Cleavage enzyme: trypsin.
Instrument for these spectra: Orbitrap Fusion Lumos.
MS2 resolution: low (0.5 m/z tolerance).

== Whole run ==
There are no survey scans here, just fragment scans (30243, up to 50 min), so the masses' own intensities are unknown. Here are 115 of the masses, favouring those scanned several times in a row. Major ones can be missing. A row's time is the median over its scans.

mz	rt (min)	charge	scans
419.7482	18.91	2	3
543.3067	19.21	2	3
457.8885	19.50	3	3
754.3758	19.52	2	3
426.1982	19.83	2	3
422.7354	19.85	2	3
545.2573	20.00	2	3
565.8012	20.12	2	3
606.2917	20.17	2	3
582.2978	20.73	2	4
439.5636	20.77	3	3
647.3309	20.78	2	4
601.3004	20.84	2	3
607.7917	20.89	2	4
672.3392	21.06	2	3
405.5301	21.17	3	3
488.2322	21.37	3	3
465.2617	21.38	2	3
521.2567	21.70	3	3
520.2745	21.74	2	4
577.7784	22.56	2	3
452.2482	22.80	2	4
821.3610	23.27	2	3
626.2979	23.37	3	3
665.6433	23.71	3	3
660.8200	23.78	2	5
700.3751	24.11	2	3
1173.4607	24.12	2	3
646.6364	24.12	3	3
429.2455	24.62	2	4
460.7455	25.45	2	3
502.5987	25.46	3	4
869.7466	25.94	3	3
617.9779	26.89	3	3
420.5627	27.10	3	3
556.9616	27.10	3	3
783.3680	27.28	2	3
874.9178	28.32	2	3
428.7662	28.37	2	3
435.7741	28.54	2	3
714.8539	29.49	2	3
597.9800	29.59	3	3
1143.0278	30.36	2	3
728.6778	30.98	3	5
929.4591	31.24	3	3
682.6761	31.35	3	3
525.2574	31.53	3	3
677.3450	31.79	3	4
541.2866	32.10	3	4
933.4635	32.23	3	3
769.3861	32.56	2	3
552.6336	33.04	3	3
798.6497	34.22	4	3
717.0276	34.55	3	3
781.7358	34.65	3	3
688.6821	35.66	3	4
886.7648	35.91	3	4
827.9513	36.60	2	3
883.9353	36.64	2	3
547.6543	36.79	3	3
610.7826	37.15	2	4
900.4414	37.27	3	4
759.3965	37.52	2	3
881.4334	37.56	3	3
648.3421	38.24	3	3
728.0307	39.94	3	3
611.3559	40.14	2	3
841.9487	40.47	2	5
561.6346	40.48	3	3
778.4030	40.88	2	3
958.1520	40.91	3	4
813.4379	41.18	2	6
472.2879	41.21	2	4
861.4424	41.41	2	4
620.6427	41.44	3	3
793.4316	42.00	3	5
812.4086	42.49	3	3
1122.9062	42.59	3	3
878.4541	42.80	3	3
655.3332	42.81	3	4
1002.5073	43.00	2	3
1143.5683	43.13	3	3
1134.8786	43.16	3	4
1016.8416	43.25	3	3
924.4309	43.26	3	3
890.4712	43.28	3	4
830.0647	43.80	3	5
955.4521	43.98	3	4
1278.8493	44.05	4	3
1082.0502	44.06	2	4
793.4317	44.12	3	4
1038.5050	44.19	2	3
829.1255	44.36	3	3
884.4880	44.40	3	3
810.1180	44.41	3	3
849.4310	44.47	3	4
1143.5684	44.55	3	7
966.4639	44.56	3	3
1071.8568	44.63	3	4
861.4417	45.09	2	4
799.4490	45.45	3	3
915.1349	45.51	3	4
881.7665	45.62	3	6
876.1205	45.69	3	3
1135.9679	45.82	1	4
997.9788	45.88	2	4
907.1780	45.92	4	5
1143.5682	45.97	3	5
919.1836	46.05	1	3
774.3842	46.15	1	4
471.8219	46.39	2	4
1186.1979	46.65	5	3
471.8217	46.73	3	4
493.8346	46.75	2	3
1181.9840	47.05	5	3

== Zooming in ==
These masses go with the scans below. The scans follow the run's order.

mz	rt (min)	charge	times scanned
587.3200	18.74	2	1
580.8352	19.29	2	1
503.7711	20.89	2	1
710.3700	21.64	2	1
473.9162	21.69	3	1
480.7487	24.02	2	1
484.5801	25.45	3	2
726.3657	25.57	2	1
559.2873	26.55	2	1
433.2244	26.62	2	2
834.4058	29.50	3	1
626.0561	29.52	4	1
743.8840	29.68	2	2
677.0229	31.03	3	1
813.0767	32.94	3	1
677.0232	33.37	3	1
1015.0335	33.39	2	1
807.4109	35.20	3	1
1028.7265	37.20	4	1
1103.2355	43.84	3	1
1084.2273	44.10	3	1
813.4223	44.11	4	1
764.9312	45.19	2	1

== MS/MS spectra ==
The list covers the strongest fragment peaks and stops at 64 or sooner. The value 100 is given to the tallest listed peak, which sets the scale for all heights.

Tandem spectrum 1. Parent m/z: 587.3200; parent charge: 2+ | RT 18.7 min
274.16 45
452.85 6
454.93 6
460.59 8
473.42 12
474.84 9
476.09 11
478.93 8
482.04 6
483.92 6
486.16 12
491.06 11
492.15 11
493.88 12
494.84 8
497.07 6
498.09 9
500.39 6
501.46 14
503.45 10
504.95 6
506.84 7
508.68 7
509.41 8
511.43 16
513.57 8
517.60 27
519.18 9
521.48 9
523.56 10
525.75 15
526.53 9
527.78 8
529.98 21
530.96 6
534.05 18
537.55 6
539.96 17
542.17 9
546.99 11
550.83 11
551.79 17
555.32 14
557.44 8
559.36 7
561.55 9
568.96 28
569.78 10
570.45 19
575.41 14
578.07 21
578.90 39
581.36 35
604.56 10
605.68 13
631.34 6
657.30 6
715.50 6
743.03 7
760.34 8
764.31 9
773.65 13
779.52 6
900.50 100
ID: unknown

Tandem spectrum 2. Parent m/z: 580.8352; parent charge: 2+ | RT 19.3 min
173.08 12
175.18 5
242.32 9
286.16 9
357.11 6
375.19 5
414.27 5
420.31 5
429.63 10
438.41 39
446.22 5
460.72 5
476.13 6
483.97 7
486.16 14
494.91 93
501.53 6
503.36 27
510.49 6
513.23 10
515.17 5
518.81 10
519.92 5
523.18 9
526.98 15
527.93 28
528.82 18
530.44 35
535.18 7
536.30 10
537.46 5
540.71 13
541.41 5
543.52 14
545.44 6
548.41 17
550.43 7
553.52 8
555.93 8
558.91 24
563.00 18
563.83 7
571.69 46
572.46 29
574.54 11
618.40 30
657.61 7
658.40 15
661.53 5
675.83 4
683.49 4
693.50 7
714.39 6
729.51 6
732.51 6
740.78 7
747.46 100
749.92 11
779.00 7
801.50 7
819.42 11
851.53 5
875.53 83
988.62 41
ID: TALKEDKTVR (99%)
Peak labels: 173.08 b2, 175.18 y1, 286.16 b3, 375.19 y3, 414.27 b4, 438.41 y7^2, 494.91 y8^2, 503.36 y4, 530.44 y9^2, 571.69 precursor-H2O^2, 618.40 y5, 658.40 b6, 729.51 y6-H2O, 747.46 y6, 875.53 y7, 988.62 y8

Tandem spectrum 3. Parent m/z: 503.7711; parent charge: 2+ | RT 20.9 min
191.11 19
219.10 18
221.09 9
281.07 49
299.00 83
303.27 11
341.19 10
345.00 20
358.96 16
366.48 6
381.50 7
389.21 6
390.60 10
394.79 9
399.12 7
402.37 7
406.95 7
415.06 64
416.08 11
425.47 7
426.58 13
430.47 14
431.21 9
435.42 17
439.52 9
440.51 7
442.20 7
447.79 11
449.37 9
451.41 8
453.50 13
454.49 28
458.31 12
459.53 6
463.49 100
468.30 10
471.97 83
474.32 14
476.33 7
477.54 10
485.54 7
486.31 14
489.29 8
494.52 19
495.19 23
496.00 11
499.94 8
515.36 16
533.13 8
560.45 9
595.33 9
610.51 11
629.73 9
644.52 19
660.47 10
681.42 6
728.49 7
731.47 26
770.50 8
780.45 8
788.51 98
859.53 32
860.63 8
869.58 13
ID: M(ox)AGSELVRK (99%)
Peak labels: 191.11 a2, 219.10 b2, 303.27 y2, 366.48 y6^2, 394.79 y7^2, 402.37 y3, 430.47 y8^2, 515.36 y4, 644.52 y5, 731.47 y6, 770.50 y7-H2O, 788.51 y7, 859.53 y8, 860.63 y8 13C

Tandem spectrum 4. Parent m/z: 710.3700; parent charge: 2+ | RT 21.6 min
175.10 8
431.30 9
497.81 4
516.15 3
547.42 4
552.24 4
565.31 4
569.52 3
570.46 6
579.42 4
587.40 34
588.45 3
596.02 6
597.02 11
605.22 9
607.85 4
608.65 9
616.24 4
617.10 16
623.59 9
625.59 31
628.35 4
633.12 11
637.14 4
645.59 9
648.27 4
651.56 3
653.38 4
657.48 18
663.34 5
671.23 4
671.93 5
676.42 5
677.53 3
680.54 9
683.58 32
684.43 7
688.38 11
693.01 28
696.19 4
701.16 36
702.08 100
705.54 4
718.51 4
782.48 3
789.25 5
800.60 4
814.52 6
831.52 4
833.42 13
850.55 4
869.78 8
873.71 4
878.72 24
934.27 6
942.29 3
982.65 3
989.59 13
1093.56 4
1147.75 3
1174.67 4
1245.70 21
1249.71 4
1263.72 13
ID: GIGPTYEDKAGRR (90%)
Peak labels: 175.10 y1, 497.81 y8^2, 570.46 y5-NH3, 587.40 y5, 588.45 y5 13C, 597.02 y10^2, 623.59 b12^2, 625.59 y11^2, 701.16 precursor-H2O^2, 718.51 b7, 814.52 y7-NH3, 831.52 y7, 833.42 b8, 1174.67 y10-H2O, 1245.70 b12, 1249.71 y11

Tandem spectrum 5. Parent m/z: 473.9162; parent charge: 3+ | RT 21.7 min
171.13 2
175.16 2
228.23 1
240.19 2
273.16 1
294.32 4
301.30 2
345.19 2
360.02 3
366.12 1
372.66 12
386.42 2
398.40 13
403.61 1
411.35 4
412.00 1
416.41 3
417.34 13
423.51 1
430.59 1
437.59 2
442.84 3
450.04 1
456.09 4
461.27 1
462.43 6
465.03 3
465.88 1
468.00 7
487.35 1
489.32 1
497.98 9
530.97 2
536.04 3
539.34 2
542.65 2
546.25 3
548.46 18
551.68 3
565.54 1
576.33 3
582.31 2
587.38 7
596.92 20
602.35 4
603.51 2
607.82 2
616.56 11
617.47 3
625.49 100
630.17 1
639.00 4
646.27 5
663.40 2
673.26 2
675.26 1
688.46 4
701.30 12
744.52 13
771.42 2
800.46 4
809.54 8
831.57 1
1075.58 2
The same neutral mass as scan 4, at another charge and at about the same time. Shared peaks include scan 4's y1, y5, y8^2, y10^2 and y11^2.
ID: GIGPTYEDKAGRR (95%)
Peak labels: 171.13 b2, 175.16 y1, 294.32 y5^2, 398.40 y10^3, 416.41 y7^2, 417.34 b8^2 or y11^3, 497.98 y8^2, 548.46 y9^2, 587.38 y5, 596.92 y10^2, 616.56 y11-H2O^2, 625.49 y11^2

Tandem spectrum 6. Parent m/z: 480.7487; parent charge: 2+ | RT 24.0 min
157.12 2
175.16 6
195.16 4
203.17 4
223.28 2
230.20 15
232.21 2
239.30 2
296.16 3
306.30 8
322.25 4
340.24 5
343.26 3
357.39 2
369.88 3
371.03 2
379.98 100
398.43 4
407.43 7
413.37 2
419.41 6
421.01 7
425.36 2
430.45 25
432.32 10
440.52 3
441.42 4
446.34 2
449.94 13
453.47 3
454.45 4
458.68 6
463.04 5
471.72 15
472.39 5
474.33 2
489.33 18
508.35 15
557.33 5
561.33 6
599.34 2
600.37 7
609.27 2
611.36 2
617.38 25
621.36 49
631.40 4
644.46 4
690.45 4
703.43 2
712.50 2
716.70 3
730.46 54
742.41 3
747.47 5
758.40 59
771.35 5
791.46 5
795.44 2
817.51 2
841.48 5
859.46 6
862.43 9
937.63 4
ID: TTHLREGF (95%)
Peak labels: 175.16 a2, 203.17 b2, 322.25 b3-H2O, 340.24 b3, 379.98 y6^2, 430.45 y7^2, 471.72 precursor-H2O^2, 508.35 y4, 609.27 b5, 621.36 y5, 758.40 y6, 795.44 b7, 841.48 y7-H2O, 859.46 y7

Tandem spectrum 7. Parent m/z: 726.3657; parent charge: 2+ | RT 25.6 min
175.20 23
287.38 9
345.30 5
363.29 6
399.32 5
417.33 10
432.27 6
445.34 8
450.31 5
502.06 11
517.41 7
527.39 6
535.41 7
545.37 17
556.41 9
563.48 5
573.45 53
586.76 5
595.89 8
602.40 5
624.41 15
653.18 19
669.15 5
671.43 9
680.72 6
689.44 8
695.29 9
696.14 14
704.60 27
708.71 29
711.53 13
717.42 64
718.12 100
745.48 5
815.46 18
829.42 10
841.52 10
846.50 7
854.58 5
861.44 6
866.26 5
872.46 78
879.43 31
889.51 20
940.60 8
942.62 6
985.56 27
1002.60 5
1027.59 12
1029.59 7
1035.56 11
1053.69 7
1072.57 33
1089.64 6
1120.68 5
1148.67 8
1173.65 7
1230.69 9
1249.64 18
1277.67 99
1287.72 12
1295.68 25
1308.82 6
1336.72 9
ID: FGGTSLGSGDRIER (99%)
Peak labels: 175.20 y1, 345.30 b4-H2O, 363.29 b4, 399.32 y3-H2O, 417.33 y3, 432.27 b5-H2O, 445.34 y8^2, 450.31 b5, 502.06 y9^2, 535.41 a6, 545.37 b6-H2O, 556.41 y4-NH3, 563.48 b6, 573.45 y4, 595.89 y11^2, 602.40 b7-H2O, 624.41 y12^2, 653.18 y13^2, 671.43 y5-NH3, 689.44 b8-H2O, 717.42 precursor-H2O^2, 745.48 y6, 815.46 y7-NH3, 861.44 b10-H2O, 872.46 y8-NH3, 879.43 b10, 889.51 y8, 985.56 y9-NH3, 1002.60 y9, 1035.56 b11, 1072.57 y10-NH3, 1089.64 y10, 1120.68 a12, 1148.67 b12, 1173.65 y11-NH3, 1230.69 y12-NH3, 1249.64 a13, 1277.67 b13, 1287.72 y13-NH3

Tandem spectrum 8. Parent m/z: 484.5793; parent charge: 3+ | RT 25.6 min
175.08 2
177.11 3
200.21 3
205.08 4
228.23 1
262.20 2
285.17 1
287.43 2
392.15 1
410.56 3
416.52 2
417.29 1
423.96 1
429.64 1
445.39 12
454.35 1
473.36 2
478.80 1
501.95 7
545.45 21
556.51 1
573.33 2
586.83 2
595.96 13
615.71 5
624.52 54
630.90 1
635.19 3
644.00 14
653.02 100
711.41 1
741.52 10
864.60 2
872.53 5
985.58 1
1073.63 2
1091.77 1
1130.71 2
The same neutral mass as scan 7, in a different charge state and at about the same time. The peaks in common include scan 7's y8^2, y9^2, y11^2, y12^2 and y13^2.
ID: FGGTSLGSGDRIER (99%)
Peak labels: 177.11 a2, 205.08 b2, 262.20 b3, 445.39 y8^2, 501.95 y9^2, 545.45 y10^2, 595.96 y11^2, 624.52 y12^2, 644.00 y13-H2O^2, 653.02 y13^2, 872.53 y8-NH3, 1130.71 b12-H2O

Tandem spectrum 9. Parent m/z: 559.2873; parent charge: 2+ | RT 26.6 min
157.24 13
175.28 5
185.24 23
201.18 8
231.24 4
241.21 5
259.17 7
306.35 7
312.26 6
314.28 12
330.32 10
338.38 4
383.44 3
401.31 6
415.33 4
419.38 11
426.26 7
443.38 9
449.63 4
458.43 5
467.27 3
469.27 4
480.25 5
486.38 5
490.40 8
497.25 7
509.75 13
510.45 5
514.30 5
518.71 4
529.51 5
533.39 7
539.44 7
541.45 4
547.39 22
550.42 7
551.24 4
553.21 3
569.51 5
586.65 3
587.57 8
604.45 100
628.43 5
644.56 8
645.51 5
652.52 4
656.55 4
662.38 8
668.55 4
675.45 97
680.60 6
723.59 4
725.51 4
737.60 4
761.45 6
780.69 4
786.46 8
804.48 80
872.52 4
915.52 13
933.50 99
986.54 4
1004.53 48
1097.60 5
ID: LAEEAGGAIMR (99%)
Peak labels: 157.24 a2 or y1-H2O, 175.28 y1, 185.24 b2, 306.35 y2, 314.28 b3, 338.38 y7^2, 401.31 y3-H2O, 415.33 a4, 419.38 y3, 443.38 b4, 486.38 a5, 490.40 y4, 514.30 b5, 547.39 y5, 550.42 precursor-H2O^2, 604.45 y6, 628.43 b7, 675.45 y7, 786.46 y8-H2O, 804.48 y8, 915.52 y9-H2O or a10, 933.50 y9, 986.54 y10-H2O, 1004.53 y10

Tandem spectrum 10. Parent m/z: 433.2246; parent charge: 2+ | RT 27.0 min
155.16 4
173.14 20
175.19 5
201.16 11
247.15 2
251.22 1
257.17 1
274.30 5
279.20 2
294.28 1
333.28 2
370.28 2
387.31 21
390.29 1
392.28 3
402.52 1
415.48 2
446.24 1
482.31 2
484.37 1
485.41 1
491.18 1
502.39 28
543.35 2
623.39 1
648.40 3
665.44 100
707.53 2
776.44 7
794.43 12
ID: AEYDLVR (98%)
Peak labels: 173.14 a2, 175.19 y1, 201.16 b2, 274.30 y2, 333.28 y5^2, 370.28 y3-NH3, 387.31 y3, 502.39 y4, 648.40 y5-NH3, 665.44 y5, 776.44 y6-H2O, 794.43 y6

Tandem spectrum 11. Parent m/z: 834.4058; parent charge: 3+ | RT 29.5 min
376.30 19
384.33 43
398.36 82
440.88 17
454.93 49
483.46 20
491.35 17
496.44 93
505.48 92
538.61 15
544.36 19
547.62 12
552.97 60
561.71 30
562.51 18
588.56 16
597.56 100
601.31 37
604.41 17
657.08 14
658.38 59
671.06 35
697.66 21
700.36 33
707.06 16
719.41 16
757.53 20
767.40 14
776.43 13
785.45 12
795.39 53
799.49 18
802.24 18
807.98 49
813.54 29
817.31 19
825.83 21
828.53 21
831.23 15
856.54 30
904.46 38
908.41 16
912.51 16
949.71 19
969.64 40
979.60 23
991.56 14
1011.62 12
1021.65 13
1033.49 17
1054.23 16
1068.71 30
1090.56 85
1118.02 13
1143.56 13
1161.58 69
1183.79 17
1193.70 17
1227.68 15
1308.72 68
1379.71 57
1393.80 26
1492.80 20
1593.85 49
ID: GRGASDNHITIAFAGEGQDIDTGAK (99%)
Peak labels: 376.30 y4, 398.36 b8^2, 454.93 b9^2, 491.35 y5, 505.48 b10^2, 544.36 b6, 588.56 b12-H2O^2, 597.56 b12^2, 604.41 y6, 658.38 b7, 671.06 b13^2, 719.41 y7, 767.40 a8, 795.39 b8, 799.49 b16^2, 904.46 y9, 908.41 b9, 949.71 b19^2, 979.60 y19^2, 991.56 b10-H2O, 1033.49 y10, 1090.56 y11, 1143.56 y12-H2O, 1161.58 y12, 1193.70 b12, 1308.72 y13, 1379.71 y14, 1393.80 b14-H2O, 1492.80 y15, 1593.85 y16

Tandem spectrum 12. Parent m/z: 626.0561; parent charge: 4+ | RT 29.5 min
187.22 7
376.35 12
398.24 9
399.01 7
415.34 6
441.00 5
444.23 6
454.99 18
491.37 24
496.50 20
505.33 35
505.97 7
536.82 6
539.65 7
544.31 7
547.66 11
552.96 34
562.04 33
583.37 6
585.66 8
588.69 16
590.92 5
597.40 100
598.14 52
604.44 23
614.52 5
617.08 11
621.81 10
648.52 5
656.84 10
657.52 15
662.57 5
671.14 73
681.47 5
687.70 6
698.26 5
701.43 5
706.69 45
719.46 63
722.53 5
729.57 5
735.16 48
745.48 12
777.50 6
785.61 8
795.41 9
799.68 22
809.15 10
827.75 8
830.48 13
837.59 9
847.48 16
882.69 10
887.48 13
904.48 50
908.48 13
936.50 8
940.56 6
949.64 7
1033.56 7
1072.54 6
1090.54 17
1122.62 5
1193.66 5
The same neutral mass as scan 11, at another charge and at about the same time. Shared peaks include that scan's b19^2, y4, y5, y6, y7, y9, y10 and y11.
ID: GRGASDNHITIAFAGEGQDIDTGAK (99%)
Peak labels: 376.35 y4, 398.24 b8^2, 454.99 b9^2, 491.37 y5, 505.33 b10^2, 544.31 b6, 562.04 b11^2, 597.40 b12^2, 604.44 y6, 621.81 precursor-H2O^4, 671.14 b13^2, 681.47 y14-H2O^2, 701.43 y7-H2O, 706.69 b14^2, 719.46 y7, 735.16 b15^2, 777.50 b8-H2O, 795.41 b8, 799.68 b16^2, 830.48 y8-NH3, 847.48 y8, 887.48 y9-NH3, 904.48 y9, 908.48 b9, 940.56 b19-H2O^2, 949.64 b19^2, 1033.56 y10, 1072.54 y11-H2O, 1090.54 y11, 1122.62 b11, 1193.66 b12

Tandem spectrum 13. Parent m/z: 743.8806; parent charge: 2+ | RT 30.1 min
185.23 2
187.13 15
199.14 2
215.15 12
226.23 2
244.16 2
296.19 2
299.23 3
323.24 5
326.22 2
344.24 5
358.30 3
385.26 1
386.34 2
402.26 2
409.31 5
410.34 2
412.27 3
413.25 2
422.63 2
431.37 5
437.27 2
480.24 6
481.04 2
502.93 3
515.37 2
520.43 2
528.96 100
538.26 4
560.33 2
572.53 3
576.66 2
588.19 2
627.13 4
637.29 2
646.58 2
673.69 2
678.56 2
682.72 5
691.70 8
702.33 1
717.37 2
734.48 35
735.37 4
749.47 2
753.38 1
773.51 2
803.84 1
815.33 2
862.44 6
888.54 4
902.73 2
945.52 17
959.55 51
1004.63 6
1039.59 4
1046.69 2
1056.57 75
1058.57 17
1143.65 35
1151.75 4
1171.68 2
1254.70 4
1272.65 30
ID: TLESPPQPVESFR (99%)
Peak labels: 187.13 a2, 215.15 b2, 326.22 b3-H2O, 344.24 b3, 409.31 y3, 410.34 y3 13C, 431.37 b4, 480.24 y8^2, 528.96 y9^2, 538.26 y4, 572.53 y10^2, 717.37 y6-NH3, 734.48 y6, 862.44 y7, 959.55 y8, 1039.59 y9-NH3, 1056.57 y9, 1143.65 y10, 1254.70 y11-H2O, 1272.65 y11

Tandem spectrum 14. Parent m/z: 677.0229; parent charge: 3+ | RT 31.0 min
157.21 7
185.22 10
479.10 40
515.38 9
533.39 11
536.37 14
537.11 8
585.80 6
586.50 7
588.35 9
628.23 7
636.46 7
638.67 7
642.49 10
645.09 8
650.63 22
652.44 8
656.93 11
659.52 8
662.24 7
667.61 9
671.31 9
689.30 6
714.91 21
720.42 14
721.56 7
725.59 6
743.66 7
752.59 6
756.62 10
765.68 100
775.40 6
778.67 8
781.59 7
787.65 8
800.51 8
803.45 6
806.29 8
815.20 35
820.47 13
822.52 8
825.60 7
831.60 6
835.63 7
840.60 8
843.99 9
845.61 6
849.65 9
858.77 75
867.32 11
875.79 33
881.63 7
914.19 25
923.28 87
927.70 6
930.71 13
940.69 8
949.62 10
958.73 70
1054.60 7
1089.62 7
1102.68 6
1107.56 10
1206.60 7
ID: IAESVTEEVDGIRDLQVR (99%)
Peak labels: 185.22 b2, 479.10 y8^2, 515.38 y4, 536.37 y9^2, 585.80 y10^2, 650.63 y11^2, 671.31 precursor-H2O^3, 714.91 y12^2, 756.62 y13-H2O^2, 765.68 y13^2, 815.20 y14^2, 849.65 y15-H2O^2, 858.77 y15^2, 881.63 y7-H2O, 914.19 y16-H2O^2, 923.28 y16^2, 949.62 y17-H2O^2, 958.73 y17^2, 1054.60 y9-NH3

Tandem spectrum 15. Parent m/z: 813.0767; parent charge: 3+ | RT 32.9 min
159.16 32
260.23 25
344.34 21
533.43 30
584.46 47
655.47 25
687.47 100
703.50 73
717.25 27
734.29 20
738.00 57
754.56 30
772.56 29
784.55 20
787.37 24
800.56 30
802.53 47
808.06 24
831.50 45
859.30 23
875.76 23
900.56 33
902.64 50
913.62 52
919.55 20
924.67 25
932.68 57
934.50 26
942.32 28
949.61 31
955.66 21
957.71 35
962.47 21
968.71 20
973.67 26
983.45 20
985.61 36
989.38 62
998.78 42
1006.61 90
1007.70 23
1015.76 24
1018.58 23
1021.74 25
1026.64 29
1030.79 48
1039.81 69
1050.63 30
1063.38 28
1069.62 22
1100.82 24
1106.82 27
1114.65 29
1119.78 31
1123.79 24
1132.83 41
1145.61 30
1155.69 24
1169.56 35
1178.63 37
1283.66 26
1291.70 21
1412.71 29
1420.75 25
ID: TAWTLNNSKEIEM(ox)AQGLSADIK with an M+1 precursor (99%)
Peak labels: 159.16 immonium W, 260.23 y2, 344.34 b6^2, 533.43 y5, 687.47 b6, 703.50 y7, 831.50 y8, 875.76 y16^2, 902.64 y9, 932.68 y17^2, 989.38 y18^2, 1039.81 y19^2, 1123.79 y20-H2O^2, 1132.83 y20^2, 1145.61 b10 or b21^2, 1178.63 y11, 1291.70 y12, 1420.75 y13

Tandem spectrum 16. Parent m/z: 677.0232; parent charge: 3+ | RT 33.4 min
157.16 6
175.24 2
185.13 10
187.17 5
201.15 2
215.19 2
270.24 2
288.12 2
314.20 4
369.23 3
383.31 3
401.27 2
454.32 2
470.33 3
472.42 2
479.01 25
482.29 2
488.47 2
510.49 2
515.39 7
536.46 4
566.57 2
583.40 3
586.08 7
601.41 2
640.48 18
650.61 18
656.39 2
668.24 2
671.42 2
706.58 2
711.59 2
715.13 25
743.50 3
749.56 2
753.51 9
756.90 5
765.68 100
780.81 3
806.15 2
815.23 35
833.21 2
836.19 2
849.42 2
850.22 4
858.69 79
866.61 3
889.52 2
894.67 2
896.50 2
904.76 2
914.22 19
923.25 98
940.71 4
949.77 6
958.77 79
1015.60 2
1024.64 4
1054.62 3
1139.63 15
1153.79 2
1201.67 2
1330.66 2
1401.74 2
The same precursor as scan 14, but 2 min later. Shared peaks include scan 14's y10^2, y11^2, y12^2, y13^2, y14^2, y15^2, y16^2 and y17^2.
ID: IAESVTEEVDGIRDLQVR (99%)
Peak labels: 185.13 b2, 314.20 b3, 383.31 b4-H2O, 401.27 b4, 479.01 y8^2, 515.39 y4, 536.46 y9^2, 583.40 b6-H2O, 586.08 y10^2, 650.61 y11^2, 715.13 y12^2, 765.68 y13^2, 815.23 y14^2, 858.69 y15^2, 914.22 y16-H2O^2, 923.25 y16^2, 958.77 y17^2, 1054.62 y9-NH3

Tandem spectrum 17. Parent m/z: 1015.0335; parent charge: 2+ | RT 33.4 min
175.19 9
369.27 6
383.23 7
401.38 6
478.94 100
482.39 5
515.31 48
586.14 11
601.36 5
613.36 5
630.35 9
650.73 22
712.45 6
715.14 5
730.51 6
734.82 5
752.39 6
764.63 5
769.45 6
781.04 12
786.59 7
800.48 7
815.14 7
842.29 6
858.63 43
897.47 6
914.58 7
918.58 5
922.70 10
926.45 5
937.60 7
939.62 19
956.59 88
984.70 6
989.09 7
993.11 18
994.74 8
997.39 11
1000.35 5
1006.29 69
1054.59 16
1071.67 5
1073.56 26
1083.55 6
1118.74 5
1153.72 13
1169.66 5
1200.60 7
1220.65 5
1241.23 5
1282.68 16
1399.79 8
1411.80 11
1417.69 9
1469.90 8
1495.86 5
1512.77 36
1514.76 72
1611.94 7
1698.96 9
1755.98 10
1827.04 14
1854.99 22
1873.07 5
Same neutral mass as scan 16, at another charge and at about the same time. The peaks in common include that scan's b4, y4, y10^2, y11^2, y12^2, y14^2 and y15^2.
ID: IAESVTEEVDGIRDLQVR (99%)
Peak labels: 175.19 y1, 383.23 b4-H2O, 401.38 b4, 482.39 b5-H2O, 515.31 y4, 586.14 y10^2, 601.36 b6, 613.36 y5-NH3, 630.35 y5, 650.73 y11^2, 712.45 b7-H2O, 715.14 y12^2, 730.51 b7, 769.45 y6-NH3, 786.59 y6, 815.14 y14^2, 858.63 y15^2, 939.62 y8-NH3, 956.59 y8, 1006.29 precursor-H2O^2, 1054.59 y9-NH3, 1071.67 y9, 1073.56 b10, 1153.72 y10-NH3, 1282.68 y11-NH3, 1399.79 b13, 1411.80 y12-NH3, 1512.77 y13-NH3, 1514.76 b14, 1611.94 y14-NH3, 1698.96 y15-NH3, 1755.98 b16, 1827.04 y16-H2O or a17, 1854.99 b17

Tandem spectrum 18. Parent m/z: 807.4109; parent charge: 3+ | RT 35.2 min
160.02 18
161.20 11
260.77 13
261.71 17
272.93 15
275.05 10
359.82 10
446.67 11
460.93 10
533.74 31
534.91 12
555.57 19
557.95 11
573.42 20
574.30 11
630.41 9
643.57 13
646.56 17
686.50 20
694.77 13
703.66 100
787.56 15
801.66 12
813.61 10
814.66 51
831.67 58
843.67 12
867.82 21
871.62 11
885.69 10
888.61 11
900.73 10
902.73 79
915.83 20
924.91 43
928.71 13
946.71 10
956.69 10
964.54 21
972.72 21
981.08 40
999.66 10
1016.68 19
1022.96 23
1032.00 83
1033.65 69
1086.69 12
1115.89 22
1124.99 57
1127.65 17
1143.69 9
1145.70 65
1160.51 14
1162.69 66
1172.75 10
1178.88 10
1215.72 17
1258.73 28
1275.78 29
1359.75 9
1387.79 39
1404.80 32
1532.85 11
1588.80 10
ID: TAWTLNNSKEIEMAQGLSADIK (99%)
Peak labels: 573.42 b5, 646.56 y6, 686.50 y7-NH3, 813.61 y8-H2O, 831.67 y8, 867.82 y16^2, 902.73 y9, 924.91 y17^2, 981.08 y18^2, 999.66 b9-NH3, 1016.68 b9, 1032.00 y19^2, 1033.65 y10, 1115.89 y20-H2O^2, 1124.99 y20^2, 1127.65 b10-H2O, 1145.70 b10, 1160.51 y21^2, 1162.69 y11, 1258.73 b11, 1275.78 y12, 1387.79 b12, 1404.80 y13, 1532.85 y14

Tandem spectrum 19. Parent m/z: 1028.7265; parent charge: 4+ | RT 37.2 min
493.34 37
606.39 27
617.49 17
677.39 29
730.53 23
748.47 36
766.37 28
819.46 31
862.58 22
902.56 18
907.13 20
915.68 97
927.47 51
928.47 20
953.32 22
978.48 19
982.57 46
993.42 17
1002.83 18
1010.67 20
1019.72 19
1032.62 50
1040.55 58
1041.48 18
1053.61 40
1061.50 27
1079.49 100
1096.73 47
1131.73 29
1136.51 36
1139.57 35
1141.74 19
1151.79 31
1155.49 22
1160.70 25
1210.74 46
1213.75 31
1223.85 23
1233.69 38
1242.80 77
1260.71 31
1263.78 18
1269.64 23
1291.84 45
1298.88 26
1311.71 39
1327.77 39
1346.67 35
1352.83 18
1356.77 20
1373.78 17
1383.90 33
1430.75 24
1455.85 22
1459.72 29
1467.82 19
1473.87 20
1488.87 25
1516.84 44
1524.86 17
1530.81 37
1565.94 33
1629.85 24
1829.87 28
ID: RNYENDEGTPGLLAVYQDATGDAH(cam)DEGLAYAAAIGC(cam)TR (25%); or RNYENDEGTPGLLAVYQD(cam)ATGDAHDEGLAYAAAIGC(cam)TR (15%); or RNYENDEGTPGLLAVYQDATGD(cam)AHDEGLAYAAAIGC(cam)TR (10%); or RNYENDEGTPGLLAVYQDATGDAHD(cam)EGLAYAAAIGC(cam)TR (10%)
Peak labels, assuming the first: 493.34 y4, 606.39 y5, 617.49 b11^2, 677.39 y6 or b5, 730.53 b13^2 or y7-H2O, 748.47 y7, 819.46 y8, 978.48 b8, 982.57 y9, 1053.61 y10, 1061.50 b9-H2O, 1079.49 b9, 1096.73 y21^2, 1160.70 y22^2, 1223.85 y12, 1233.69 b11, 1291.84 y24^2, 1346.67 b12, 1352.83 y13, 1383.90 y26^2, 1459.72 b13, 1467.82 y14, 1473.87 b27^2, 1530.81 b14, 1565.94 b29^2, 1629.85 b15, 1829.87 y17-H2O or b35-H2O^2

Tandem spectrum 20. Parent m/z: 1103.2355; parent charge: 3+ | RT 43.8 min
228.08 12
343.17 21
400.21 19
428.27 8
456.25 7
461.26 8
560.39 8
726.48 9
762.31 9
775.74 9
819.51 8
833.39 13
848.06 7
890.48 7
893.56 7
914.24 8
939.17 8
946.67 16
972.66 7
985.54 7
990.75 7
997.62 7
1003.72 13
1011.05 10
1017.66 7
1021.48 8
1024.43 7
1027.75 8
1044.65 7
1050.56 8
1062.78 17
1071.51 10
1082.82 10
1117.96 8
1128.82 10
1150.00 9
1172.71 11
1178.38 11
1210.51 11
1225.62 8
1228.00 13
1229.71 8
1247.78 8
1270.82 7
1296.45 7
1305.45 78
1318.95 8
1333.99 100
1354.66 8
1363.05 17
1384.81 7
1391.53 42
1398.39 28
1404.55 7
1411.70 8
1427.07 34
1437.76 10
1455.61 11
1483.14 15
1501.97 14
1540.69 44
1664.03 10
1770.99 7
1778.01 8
ID: unknown

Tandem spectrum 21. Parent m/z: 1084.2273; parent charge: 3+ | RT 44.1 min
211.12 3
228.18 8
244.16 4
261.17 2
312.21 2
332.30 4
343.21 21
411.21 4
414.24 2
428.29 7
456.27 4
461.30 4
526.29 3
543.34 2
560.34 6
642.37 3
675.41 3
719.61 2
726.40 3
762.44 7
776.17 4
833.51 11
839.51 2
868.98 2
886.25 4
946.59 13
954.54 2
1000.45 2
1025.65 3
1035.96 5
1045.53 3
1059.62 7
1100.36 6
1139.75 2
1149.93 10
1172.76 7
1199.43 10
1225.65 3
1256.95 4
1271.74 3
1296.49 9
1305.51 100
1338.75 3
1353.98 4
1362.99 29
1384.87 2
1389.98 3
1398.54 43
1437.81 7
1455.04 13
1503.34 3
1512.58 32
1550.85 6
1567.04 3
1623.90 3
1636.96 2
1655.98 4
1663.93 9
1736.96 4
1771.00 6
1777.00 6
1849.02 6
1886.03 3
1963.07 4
ID: VQDIADPDVVEAIDDRDIVLILASDVEANK (99%)
Peak labels: 211.12 b2-NH3, 228.18 b2, 244.16 y2-NH3, 261.17 y2, 332.30 y3, 343.21 b3, 456.27 b4, 461.30 y4, 543.34 y5-NH3, 560.34 y5, 642.37 b6, 675.41 y6, 762.44 y7, 833.51 y8, 886.25 y16^2, 946.59 y9, 1059.62 y10, 1100.36 y20^2, 1149.93 y21^2, 1172.76 y11, 1199.43 y22^2, 1256.95 y23^2, 1271.74 y12, 1296.49 y24-H2O^2, 1305.51 y24^2, 1362.99 y25^2, 1384.87 y13, 1398.54 y26^2, 1455.04 y27^2, 1503.34 y28-H2O^2, 1512.58 y28^2, 1655.98 y15, 1771.00 y16, 1886.03 y17, 1963.07 b18-NH3

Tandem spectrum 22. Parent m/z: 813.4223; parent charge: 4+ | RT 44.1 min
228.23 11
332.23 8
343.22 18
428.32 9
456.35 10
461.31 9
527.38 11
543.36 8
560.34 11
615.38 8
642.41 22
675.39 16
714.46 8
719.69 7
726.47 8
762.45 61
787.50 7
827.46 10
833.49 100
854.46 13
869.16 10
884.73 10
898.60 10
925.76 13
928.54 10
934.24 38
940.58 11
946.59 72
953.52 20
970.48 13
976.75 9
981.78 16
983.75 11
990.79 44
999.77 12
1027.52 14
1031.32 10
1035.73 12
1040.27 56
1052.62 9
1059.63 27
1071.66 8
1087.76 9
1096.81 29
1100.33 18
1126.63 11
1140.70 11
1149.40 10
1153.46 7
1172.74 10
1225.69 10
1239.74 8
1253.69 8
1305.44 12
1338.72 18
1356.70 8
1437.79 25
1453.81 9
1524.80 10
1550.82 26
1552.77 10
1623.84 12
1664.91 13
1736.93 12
The same neutral mass as scan 21, at another charge and at about the same time. Recurring here: that scan's y6, y7, y8, y9, y10, y11, y20^2 and y24^2.
ID: VQDIADPDVVEAIDDRDIVLILASDVEANK (99%)
Peak labels: 228.23 b2, 332.23 y3, 343.22 b3, 428.32 a4, 456.35 b4, 461.31 y4, 527.38 b5, 543.36 y5-NH3, 560.34 y5, 642.41 b6, 675.39 y6, 762.45 y7, 833.49 y8, 854.46 b8, 928.54 y9-H2O, 934.24 b17^2, 946.59 y9, 953.52 b9, 970.48 y27^3, 981.78 b18-H2O^2, 990.79 b18^2, 1031.32 b19-H2O^2, 1035.73 y19^2, 1040.27 b19^2, 1052.62 b10, 1059.63 y10, 1087.76 b20-H2O^2, 1096.81 b20^2, 1100.33 y20^2, 1140.70 y21-H2O^2, 1153.46 b21^2, 1172.74 y11, 1253.69 y12-H2O, 1305.44 y24^2, 1552.77 b29^2

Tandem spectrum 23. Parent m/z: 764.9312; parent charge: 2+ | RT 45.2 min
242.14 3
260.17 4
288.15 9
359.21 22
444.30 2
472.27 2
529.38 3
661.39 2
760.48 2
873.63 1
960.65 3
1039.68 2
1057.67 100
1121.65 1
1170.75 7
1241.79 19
ID: TWAIPSLVMLLER (99%)
Peak labels: 260.17 a2, 288.15 b2, 359.21 b3, 444.30 a4, 472.27 b4, 529.38 y9^2, 661.39 y5, 760.48 y6, 873.63 y7, 960.65 y8, 1039.68 y9-H2O, 1057.67 y9, 1170.75 y10, 1241.79 y11

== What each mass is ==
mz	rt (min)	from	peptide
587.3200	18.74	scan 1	no label
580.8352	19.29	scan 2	TALKEDKTVR
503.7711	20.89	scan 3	M(ox)AGSELVRK
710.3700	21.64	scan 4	GIGPTYEDKAGRR
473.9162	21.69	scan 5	GIGPTYEDKAGRR
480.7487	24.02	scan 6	TTHLREGF
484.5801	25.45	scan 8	FGGTSLGSGDRIER
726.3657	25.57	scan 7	FGGTSLGSGDRIER
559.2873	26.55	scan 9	LAEEAGGAIMR
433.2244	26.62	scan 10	AEYDLVR
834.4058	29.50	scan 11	GRGASDNHITIAFAGEGQDIDTGAK
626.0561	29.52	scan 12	GRGASDNHITIAFAGEGQDIDTGAK
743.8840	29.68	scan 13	TLESPPQPVESFR
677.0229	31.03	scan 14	IAESVTEEVDGIRDLQVR
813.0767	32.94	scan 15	TAWTLNNSKEIEM(ox)AQGLSADIK with an M+1 precursor
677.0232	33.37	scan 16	IAESVTEEVDGIRDLQVR
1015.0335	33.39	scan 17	IAESVTEEVDGIRDLQVR
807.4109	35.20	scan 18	TAWTLNNSKEIEMAQGLSADIK
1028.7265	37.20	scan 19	RNYENDEGTPGLLAVYQDATGDAH(cam)DEGLAYAAAIGC(cam)TR (only a guess)
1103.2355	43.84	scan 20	no label
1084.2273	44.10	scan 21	VQDIADPDVVEAIDDRDIVLILASDVEANK
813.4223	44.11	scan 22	VQDIADPDVVEAIDDRDIVLILASDVEANK
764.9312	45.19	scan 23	TWAIPSLVMLLER